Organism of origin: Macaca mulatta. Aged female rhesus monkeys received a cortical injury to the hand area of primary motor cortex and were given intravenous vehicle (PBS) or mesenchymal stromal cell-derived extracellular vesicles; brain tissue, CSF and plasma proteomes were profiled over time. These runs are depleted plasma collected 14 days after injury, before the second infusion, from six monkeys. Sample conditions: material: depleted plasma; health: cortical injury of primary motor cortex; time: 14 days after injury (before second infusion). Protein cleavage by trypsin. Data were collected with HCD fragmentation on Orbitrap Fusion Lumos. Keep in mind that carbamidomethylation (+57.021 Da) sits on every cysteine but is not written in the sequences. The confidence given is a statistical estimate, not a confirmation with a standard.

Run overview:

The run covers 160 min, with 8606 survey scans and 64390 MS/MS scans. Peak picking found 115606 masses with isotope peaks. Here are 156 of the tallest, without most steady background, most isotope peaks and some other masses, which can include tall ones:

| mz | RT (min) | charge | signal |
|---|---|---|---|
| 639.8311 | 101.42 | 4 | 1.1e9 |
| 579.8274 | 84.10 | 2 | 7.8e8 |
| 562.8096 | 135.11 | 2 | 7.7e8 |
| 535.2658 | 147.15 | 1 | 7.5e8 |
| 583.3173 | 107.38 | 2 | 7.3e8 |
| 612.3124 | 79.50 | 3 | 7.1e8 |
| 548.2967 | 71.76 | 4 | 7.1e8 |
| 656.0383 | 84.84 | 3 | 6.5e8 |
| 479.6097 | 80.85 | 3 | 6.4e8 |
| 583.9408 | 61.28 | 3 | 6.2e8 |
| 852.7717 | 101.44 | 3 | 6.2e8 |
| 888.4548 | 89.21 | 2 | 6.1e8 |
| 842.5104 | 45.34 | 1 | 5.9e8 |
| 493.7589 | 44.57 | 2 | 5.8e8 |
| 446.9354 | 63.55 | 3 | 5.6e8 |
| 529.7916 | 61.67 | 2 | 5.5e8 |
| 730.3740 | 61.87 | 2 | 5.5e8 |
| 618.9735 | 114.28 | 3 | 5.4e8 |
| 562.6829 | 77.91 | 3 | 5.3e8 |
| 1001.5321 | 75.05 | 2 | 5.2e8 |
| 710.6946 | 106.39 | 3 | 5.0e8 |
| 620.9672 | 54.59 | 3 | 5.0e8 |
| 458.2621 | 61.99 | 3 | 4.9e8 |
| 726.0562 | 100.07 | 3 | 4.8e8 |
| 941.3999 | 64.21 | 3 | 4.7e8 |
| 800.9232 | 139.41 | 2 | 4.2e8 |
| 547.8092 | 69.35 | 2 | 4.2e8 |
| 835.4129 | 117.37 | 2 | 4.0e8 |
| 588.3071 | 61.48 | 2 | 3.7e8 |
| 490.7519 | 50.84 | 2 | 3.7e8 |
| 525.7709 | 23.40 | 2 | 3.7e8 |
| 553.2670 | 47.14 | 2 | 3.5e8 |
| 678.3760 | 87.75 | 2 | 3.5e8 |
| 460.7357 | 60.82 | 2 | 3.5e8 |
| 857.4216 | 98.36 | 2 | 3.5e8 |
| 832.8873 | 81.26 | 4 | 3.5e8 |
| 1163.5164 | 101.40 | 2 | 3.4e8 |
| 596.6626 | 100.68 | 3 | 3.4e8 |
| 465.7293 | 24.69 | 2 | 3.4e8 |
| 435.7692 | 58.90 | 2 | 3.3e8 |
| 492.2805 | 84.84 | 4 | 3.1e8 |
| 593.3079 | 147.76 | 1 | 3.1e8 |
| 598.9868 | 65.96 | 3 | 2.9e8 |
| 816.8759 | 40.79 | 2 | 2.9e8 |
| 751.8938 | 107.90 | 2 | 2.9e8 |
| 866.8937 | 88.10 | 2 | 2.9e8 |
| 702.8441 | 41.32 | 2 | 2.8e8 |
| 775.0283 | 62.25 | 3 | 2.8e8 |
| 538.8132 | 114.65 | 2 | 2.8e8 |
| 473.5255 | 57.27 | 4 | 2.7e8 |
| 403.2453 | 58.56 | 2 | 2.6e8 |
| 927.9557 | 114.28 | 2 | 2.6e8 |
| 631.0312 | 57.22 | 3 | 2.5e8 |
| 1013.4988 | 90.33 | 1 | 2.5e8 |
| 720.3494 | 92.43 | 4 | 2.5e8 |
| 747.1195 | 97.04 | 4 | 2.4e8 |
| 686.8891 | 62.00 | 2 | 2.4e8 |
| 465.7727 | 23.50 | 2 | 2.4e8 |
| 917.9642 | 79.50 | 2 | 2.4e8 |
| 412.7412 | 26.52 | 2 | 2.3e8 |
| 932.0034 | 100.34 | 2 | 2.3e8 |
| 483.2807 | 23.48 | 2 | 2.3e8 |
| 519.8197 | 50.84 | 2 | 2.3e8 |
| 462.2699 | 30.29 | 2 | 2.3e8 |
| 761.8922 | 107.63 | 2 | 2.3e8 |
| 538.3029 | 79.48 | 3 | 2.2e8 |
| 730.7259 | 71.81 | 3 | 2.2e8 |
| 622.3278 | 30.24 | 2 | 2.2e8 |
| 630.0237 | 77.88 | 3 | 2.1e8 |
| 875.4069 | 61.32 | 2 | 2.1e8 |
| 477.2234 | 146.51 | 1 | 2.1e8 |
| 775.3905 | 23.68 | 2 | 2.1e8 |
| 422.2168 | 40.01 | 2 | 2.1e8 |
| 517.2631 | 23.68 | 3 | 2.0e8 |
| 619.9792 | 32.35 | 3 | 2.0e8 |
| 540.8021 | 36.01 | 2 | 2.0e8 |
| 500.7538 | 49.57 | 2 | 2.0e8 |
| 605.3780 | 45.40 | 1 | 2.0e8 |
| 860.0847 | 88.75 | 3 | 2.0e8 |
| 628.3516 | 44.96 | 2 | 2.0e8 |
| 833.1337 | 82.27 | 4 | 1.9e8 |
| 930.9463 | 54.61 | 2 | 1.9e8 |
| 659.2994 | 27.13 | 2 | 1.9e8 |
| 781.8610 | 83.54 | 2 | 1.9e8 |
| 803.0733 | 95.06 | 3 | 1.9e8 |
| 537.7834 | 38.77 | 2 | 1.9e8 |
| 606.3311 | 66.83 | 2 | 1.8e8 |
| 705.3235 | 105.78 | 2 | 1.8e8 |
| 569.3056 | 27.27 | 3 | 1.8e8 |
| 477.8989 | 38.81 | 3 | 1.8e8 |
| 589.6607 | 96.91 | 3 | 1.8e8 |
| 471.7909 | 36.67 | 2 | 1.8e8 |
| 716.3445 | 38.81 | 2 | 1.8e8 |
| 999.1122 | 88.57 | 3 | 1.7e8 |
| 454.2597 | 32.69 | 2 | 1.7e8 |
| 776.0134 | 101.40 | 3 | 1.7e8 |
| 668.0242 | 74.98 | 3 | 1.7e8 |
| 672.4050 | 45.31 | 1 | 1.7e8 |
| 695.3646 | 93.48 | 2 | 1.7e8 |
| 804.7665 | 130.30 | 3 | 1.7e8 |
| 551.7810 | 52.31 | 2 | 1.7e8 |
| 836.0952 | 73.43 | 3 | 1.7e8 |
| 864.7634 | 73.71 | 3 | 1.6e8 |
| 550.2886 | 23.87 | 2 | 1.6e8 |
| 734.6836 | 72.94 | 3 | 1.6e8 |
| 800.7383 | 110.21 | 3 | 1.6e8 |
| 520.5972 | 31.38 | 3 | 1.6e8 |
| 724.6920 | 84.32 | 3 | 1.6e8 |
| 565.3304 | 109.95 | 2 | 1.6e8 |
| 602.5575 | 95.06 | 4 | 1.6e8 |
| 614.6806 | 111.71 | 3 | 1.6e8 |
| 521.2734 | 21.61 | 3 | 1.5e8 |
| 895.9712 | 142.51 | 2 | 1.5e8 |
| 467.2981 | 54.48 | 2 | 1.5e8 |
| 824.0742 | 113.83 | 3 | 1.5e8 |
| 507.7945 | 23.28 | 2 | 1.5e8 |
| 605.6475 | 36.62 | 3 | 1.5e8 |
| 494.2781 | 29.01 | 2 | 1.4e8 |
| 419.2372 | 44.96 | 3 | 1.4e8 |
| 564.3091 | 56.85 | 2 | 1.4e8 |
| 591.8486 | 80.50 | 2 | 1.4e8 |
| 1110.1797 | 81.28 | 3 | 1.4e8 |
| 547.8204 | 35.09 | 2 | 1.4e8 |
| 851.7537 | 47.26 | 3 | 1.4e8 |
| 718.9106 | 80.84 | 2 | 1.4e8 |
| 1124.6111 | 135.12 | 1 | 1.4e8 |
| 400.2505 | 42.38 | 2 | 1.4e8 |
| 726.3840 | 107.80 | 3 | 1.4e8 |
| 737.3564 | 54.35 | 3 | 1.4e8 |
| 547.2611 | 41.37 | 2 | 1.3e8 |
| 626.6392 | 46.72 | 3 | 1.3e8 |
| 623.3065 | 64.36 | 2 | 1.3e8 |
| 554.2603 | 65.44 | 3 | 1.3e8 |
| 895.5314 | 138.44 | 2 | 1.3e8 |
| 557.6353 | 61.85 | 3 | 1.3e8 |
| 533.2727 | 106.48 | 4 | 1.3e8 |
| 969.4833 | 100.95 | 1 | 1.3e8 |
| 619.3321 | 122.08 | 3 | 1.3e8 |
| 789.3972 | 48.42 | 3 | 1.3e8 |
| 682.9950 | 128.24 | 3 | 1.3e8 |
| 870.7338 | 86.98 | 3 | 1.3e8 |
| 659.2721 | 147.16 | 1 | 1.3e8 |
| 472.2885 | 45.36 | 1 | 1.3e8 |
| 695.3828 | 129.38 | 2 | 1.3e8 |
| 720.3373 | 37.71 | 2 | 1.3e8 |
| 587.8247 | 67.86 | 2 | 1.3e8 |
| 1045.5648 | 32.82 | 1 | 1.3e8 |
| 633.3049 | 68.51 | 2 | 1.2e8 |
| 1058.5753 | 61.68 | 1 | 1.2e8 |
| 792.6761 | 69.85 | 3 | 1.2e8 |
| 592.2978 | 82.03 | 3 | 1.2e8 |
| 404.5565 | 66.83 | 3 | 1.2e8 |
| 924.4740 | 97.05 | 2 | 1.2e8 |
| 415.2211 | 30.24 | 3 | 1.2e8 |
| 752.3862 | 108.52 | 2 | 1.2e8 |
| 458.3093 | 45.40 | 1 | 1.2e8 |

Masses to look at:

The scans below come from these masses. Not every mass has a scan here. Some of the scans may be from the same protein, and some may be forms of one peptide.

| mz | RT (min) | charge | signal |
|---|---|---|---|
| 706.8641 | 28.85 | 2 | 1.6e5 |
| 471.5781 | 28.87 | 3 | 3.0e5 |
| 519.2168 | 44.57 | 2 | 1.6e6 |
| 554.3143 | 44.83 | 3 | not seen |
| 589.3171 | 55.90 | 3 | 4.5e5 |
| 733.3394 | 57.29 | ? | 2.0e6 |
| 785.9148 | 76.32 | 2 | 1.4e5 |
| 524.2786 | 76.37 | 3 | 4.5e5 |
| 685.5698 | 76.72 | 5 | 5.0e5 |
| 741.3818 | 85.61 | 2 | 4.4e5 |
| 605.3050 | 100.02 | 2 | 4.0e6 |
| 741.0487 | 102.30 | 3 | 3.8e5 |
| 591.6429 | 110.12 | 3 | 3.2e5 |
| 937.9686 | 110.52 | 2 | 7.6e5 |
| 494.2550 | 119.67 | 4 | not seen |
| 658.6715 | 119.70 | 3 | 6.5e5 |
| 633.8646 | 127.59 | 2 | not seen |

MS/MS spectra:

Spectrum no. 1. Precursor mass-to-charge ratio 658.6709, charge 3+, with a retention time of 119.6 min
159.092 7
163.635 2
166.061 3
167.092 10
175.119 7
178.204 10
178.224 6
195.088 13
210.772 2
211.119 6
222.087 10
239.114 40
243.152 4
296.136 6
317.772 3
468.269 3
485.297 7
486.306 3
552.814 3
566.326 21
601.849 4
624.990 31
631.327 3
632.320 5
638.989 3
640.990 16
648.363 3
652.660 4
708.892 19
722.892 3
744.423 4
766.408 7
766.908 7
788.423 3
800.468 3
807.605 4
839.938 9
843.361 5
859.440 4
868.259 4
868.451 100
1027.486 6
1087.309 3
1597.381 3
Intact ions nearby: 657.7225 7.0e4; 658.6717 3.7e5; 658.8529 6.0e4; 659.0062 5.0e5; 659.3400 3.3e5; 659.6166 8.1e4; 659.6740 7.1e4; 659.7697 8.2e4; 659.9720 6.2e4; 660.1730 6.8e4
Sequence: THGFDGLDLAWLYPGRR
Probability correct: 99%
From: Chitinase-3-like protein 1 (EGK_01783, A0A8J8YDZ9)
Annotation:
  175.119 y1+
  485.297 y4+
  243.152 y4++
  648.363 y5+
  566.326 y9++
  708.892 y12++
  766.408 y13++
  839.938 y14++
  868.451 y15++
  624.990 y16+++
  239.114 b2+
  296.136 b3+
  843.361 b8+
  1027.486 b10+
  468.269 y4-NH3+
  631.327 y5-NH3+
  744.423 y6-NH3+
  859.440 y15-H2O++
  211.119 a2+
  167.092 int(HG-CO)
  195.088 int(HG)
  159.092 Imm-W
  766.908 y13++ iso1

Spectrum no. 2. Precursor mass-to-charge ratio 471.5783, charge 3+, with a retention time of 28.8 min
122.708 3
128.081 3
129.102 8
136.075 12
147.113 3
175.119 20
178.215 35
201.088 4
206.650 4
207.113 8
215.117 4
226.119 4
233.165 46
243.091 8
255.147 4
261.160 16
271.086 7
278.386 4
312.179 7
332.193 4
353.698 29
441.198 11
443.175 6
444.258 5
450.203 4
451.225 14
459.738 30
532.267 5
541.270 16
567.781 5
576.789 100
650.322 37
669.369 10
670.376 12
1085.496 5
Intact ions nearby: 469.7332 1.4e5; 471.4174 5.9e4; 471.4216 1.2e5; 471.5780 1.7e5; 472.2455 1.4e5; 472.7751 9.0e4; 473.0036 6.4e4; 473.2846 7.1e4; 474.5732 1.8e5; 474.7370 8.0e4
Sequence: LFAYPDTHRHR
Probability correct: 99%
From: Catalase (EGK_06360, A0A8J8Y0E8)
Annotation:
  175.119 y1+
  312.179 y2+
  353.698 y5++
  459.738 y7++
  541.270 y8++
  576.789 y9++
  650.322 y10++
  261.160 b2+
  451.225 y7-NH3++
  532.267 y8-H2O++
  567.781 y9-H2O++
  233.165 a2+
  136.075 Imm-Y

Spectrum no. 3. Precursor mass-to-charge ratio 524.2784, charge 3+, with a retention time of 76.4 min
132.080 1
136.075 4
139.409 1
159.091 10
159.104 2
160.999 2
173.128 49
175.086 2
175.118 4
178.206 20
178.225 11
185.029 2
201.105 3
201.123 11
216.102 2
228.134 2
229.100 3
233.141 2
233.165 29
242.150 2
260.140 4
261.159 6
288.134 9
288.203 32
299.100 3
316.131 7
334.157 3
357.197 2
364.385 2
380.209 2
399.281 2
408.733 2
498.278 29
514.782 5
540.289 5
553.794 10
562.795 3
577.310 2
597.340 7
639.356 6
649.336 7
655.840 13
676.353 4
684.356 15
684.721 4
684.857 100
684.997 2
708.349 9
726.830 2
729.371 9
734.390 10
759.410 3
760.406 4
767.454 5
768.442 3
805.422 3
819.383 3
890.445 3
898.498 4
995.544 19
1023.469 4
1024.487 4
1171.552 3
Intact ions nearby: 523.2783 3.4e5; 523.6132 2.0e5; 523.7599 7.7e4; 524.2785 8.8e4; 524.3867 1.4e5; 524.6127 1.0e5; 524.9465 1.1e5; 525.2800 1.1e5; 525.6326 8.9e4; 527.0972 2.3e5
Sequence: LFWEPMKVHDIR
Probability correct: 99%
From: Glutathione peroxidase (GPX3, A0A1D5QUU6)
Annotation:
  175.118 y1+
  288.203 y2+
  540.289 y4+
  639.356 y5+
  767.454 y6+
  898.498 y7+
  995.544 y8+
  498.278 y8++
  562.795 y9++
  655.840 y10++
  729.371 y11++
  261.159 b2+
  553.794 y9-H2O++
  233.165 a2+
  357.197 int(PMK)
  708.349 int(PMKVHD)
  159.091 Imm-W

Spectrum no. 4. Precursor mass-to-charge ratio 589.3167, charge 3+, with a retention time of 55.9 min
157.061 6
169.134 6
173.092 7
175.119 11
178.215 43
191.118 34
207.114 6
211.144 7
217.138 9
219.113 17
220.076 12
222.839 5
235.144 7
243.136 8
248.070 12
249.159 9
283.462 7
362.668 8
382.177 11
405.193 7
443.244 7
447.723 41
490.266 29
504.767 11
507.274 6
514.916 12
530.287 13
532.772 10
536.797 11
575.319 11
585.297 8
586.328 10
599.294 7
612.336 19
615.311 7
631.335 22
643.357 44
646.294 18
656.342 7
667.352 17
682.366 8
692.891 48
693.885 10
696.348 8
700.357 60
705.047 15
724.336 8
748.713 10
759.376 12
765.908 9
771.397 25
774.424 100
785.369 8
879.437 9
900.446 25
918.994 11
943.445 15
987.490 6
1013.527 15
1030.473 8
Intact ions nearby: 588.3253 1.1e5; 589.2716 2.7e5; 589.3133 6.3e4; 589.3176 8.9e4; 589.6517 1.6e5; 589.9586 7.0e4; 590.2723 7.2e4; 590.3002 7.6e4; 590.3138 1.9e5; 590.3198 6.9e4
Sequence: AFYVNVLNEEQRKR
Probability correct: 90%
From: Catalase (EGK_06360, A0A8J8Y0E8)
Annotation:
  175.119 y1+
  536.797 y8++
  586.328 y9++
  643.357 y10++
  692.891 y11++
  774.424 y12++
  219.113 b2+
  382.177 b3+
  765.908 y12-NH3++
  191.118 a2+

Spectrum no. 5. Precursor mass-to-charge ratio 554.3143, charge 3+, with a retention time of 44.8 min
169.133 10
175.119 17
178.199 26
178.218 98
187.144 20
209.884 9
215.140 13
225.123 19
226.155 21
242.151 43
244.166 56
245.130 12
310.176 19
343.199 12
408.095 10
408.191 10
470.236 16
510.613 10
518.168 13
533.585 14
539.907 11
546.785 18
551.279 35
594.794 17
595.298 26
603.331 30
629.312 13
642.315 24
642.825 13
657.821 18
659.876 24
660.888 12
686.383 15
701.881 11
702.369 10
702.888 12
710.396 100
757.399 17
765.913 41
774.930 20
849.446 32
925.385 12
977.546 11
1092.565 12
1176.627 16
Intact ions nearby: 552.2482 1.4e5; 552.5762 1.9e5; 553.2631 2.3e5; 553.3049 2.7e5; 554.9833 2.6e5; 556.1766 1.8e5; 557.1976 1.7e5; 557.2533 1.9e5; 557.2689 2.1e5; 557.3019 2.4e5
Sequence: IQTLLDKYNAEKPK
Probability correct: 99%
From: Catalase (EGK_06360, A0A8J8Y0E8)
Annotation:
  244.166 y2+
  686.383 y6+
  849.446 y7+
  977.546 y8+
  1092.565 y9+
  546.785 y9++
  603.331 y10++
  659.876 y11++
  710.396 y12++
  242.151 b2+
  343.199 b3+
  226.155 y2-H2O+
  701.881 y12-NH3++
  765.913 y13-NH3++
  225.123 b2-NH3+
  187.144 int(TL-CO)
  215.140 int(TL)

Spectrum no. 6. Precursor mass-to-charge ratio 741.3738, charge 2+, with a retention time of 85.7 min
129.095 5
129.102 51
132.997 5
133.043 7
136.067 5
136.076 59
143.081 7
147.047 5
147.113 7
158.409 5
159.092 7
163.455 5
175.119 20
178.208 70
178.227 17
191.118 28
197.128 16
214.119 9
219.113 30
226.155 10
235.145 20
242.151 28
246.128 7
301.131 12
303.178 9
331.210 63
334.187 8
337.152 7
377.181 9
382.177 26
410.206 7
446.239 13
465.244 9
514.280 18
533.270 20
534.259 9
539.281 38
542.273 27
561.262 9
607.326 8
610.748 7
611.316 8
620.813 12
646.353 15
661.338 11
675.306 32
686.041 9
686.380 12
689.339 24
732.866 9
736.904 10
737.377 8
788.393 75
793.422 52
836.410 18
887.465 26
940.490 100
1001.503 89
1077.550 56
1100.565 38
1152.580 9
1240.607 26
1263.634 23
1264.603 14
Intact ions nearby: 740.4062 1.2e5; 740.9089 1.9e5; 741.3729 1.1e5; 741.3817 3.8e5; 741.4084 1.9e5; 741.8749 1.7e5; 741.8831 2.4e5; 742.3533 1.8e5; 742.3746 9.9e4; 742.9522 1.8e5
Compared with scan 4, this peptide measures about 284.20 Da lighter. Recurring here: that scan's b2+, b3+ and y1+.
Sequence: AFYVNVLNEEQR
Probability correct: 99%
From: Catalase (EGK_06360, A0A8J8Y0E8)
Annotation:
  175.119 y1+
  303.178 y2+
  561.262 y4+
  675.306 y5+
  788.393 y6+
  887.465 y7+
  1001.503 y8+
  1100.565 y9+
  1263.634 y10+
  219.113 b2+
  382.177 b3+
  542.273 y9-NH3++
  191.118 a2+
  732.866 precursor-NH3++
  377.181 int(YVN)
  410.206 int(FYV)
  136.076 Imm-Y

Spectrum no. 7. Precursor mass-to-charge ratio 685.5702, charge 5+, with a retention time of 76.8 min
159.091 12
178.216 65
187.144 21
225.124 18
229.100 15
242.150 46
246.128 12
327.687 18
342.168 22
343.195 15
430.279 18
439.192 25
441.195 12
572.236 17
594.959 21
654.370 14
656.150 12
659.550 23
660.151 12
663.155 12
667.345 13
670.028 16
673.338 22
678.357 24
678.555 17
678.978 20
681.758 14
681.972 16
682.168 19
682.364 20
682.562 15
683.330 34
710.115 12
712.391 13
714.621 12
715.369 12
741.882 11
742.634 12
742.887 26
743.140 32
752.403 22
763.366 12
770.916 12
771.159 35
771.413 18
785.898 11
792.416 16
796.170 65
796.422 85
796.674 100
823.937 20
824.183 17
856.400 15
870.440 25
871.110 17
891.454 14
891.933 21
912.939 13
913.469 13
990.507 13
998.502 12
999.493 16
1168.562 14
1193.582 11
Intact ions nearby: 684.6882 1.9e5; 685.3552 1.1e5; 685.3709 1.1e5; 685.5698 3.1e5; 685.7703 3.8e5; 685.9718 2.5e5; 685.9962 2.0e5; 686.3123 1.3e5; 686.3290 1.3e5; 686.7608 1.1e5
Sequence: IQTLLDKYNAEKPKNAIHTFVQSESHLAAR at M+1
Probability correct: 85%
Other candidates: IQTLLDKYNAEKPKN[Deamidated]AIHTFVQSESHLAAR (prob. 5%)
From: Catalase (EGK_06360, A0A8J8Y0E8)
Annotation, assuming the first:
  430.279 y4+
  654.370 y6+
  327.687 y6++
  870.440 y8+
  998.502 y9+
  673.338 y12++
  741.882 y13++
  871.110 y23+++
  242.150 b2+
  343.195 b3+
  225.124 b2-NH3+
  681.758 precursor-H2O^5
  681.972 precursor-NH3^5
  682.168 precursor-NH3^5 iso1
  682.364 precursor-NH3^5 iso2
  682.562 precursor-NH3^5 iso3

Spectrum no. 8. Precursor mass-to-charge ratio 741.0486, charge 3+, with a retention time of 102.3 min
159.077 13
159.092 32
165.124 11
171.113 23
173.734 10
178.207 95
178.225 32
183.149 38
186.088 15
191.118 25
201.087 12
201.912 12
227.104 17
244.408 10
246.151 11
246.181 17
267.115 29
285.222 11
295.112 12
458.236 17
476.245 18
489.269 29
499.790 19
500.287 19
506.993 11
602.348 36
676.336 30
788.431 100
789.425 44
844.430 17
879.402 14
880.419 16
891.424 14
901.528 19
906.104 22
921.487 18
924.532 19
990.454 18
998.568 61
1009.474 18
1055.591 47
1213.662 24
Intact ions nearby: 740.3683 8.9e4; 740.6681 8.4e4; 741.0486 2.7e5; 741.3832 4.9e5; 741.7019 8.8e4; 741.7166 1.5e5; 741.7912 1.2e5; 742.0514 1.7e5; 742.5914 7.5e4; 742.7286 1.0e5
Sequence: AFKEAEFGQGTGPIWLNEVK
Probability correct: 99%
From: Scavenger receptor cysteine-rich type 1 protein M130 (CD163, F7DAU3)
Annotation:
  246.181 y2+
  489.269 y4+
  602.348 y5+
  788.431 y6+
  901.528 y7+
  998.568 y8+
  499.790 y8++
  1055.591 y9+
  1213.662 y11+
  476.245 b4+
  676.336 b6+
  880.419 b8+
  458.236 b4-H2O+
  990.454 b9-H2O+
  191.118 a2+
  159.077 int(GT)
  186.088 int(GQ)
  201.087 int(EA)
  159.092 Imm-W
  500.287 y8++ iso1

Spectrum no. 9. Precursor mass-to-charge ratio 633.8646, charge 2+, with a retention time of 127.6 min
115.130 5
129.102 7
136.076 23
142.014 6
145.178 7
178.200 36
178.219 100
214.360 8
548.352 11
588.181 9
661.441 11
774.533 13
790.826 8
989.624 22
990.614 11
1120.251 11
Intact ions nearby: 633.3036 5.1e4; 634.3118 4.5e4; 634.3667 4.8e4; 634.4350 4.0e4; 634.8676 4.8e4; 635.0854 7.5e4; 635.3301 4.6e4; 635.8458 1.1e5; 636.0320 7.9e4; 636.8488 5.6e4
Sequence: YNSQLLLFLR
Probability correct: 90%
From: Transferrin receptor protein 1 (TFRC, F6UX47)
Annotation:
  548.352 y4+
  661.441 y5+
  774.533 y6+
  989.624 y8+
  136.076 Imm-Y

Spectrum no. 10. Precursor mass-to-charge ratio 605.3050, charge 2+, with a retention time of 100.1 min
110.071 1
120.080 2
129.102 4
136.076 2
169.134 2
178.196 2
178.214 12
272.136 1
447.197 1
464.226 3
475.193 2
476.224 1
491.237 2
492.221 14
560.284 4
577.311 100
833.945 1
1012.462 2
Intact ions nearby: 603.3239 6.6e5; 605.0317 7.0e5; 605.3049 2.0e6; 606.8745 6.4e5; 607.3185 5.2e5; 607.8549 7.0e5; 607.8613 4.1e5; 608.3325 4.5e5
Sequence: no peptide assigned

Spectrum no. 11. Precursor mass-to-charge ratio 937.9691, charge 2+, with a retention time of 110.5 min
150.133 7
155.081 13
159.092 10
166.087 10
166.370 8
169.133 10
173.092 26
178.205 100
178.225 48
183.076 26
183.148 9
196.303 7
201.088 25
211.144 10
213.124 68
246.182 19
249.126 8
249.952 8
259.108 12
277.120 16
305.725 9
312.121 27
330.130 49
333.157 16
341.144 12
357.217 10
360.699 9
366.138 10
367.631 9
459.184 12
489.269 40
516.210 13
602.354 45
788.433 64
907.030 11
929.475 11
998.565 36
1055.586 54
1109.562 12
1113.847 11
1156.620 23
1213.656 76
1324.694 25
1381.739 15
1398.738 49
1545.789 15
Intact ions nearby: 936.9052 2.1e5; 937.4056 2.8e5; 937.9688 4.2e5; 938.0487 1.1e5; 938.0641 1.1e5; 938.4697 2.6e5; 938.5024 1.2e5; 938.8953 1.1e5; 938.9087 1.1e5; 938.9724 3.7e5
Compared with scan 8, the neutral mass is about 346.20 Da lighter. The peaks in common include scan 8's y2+, y4+, y5+, y6+, y8+, y9+ and y11+. Shifted by that mass: that scan's b6+ to 330.130 (b3+ here).
Sequence: EAEFGQGTGPIWLNEVK
Probability correct: 99%
From: Scavenger receptor cysteine-rich type 1 protein M130 (CD163, F7DAU3)
Annotation:
  246.182 y2+
  489.269 y4+
  602.354 y5+
  788.433 y6+
  998.565 y8+
  1055.586 y9+
  1156.620 y10+
  1213.656 y11+
  1398.738 y13+
  1545.789 y14+
  201.088 b2+
  330.130 b3+
  357.217 y3-H2O+
  1324.694 y12-NH3+
  183.076 b2-H2O+
  312.121 b3-H2O+
  459.184 b4-H2O+
  516.210 b5-H2O+
  173.092 a2+
  155.081 int(GP)
  183.148 int(PI-CO)
  211.144 int(PI)
  259.108 int(EF-H2O)
  277.120 int(EF)
  333.157 int(FGQ)
  159.092 Imm-W

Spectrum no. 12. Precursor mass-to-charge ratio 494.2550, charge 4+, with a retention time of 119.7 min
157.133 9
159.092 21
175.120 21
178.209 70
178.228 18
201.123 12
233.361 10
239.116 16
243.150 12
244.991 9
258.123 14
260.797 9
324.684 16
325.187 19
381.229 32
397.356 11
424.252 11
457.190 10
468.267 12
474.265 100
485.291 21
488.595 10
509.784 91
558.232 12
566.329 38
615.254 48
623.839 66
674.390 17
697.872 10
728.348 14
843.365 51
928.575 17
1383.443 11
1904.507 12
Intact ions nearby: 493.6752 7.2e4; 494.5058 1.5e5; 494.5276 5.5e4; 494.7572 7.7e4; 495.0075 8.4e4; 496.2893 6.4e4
The same neutral mass as scan 1, at another charge and at about the same time. The peaks in common include scan 1's b2+, b8+, y1+, y4+, y4++ and y9++.
Sequence: THGFDGLDLAWLYPGRR
Probability correct: 99%
From: Chitinase-3-like protein 1 (EGK_01783, A0A8J8YDZ9)
Annotation:
  175.120 y1+
  485.291 y4+
  243.150 y4++
  324.684 y5++
  381.229 y6++
  474.265 y7++
  509.784 y8++
  566.329 y9++
  623.839 y10++
  239.116 b2+
  558.232 b5+
  615.254 b6+
  728.348 b7+
  843.365 b8+
  468.267 y4-NH3+
  258.123 int(AW)
  159.092 Imm-W

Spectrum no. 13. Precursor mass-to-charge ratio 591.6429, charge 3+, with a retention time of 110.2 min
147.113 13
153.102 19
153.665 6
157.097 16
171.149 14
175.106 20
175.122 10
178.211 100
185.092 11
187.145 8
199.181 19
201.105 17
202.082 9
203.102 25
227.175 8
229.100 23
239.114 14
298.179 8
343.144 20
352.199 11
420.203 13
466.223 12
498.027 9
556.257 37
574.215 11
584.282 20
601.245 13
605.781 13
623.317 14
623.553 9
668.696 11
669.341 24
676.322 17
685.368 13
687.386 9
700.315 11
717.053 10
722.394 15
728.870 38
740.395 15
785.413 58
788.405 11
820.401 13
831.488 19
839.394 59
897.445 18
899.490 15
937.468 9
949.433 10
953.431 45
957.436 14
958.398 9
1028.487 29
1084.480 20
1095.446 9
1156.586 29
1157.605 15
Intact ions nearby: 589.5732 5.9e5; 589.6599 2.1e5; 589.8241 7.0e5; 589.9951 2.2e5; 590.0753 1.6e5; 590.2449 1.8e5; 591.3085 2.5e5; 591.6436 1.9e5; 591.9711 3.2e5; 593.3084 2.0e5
Sequence: TTISNVKMDILSYMR at M+1
Probability correct: 99%
From: Glutathione peroxidase (GPX3, A0A1D5QUU6)
Annotation:
  175.122 y1+
  556.257 y4+
  669.341 y5+
  897.445 y7+
  1028.487 y8+
  1156.586 y9+
  728.870 y12++
  785.413 y13++
  203.102 b2+
  185.092 b2-H2O+
  298.179 b3-H2O+
  175.106 a2+

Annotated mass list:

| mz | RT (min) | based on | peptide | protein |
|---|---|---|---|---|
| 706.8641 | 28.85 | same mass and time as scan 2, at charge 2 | LFAYPDTHRHR | Catalase (A0A8J8Y0E8) |
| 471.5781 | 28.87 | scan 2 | LFAYPDTHRHR | Catalase (A0A8J8Y0E8) |
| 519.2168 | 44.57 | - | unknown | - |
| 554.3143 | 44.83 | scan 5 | IQTLLDKYNAEKPK | Catalase (A0A8J8Y0E8) |
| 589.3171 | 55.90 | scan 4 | AFYVNVLNEEQRKR | Catalase (A0A8J8Y0E8) |
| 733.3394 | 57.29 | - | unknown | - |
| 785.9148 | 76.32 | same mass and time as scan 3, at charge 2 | LFWEPMKVHDIR | GPX3 |
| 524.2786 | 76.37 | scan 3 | LFWEPMKVHDIR | GPX3 |
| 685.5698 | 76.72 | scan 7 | IQTLLDKYNAEKPKNAIHTFVQSESHLAAR at M+1 | Catalase (A0A8J8Y0E8) |
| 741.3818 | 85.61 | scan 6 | AFYVNVLNEEQR | Catalase (A0A8J8Y0E8) |
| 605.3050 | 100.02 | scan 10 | unknown | - |
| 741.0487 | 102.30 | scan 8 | AFKEAEFGQGTGPIWLNEVK | CD163 |
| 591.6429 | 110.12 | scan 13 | TTISNVKMDILSYMR at M+1 | GPX3 |
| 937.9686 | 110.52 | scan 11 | EAEFGQGTGPIWLNEVK | CD163 |
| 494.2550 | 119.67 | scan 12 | THGFDGLDLAWLYPGRR | Chitinase-3-like protein 1 (A0A8J8YDZ9) |
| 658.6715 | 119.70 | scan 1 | THGFDGLDLAWLYPGRR | Chitinase-3-like protein 1 (A0A8J8YDZ9) |
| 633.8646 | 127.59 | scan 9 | YNSQLLLFLR | TFRC |

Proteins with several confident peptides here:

- Scans 2, 4, 5, 6 and 7: 5 peptides of Catalase (EGK_06360, A0A8J8Y0E8). These scans cover residues 355-365, 445-458 and 493-522 of its 527 residues.
- Scans 3 and 13: 2 peptides of Glutathione peroxidase (GPX3, A0A1D5QUU6). These scans cover residues 168-179 and 201-215 of its 225 residues.
- Scans 8 and 11: 2 peptides of Scavenger receptor cysteine-rich type 1 protein M130 (CD163, F7DAU3). These scans cover residues 978-997 of its 1155 residues.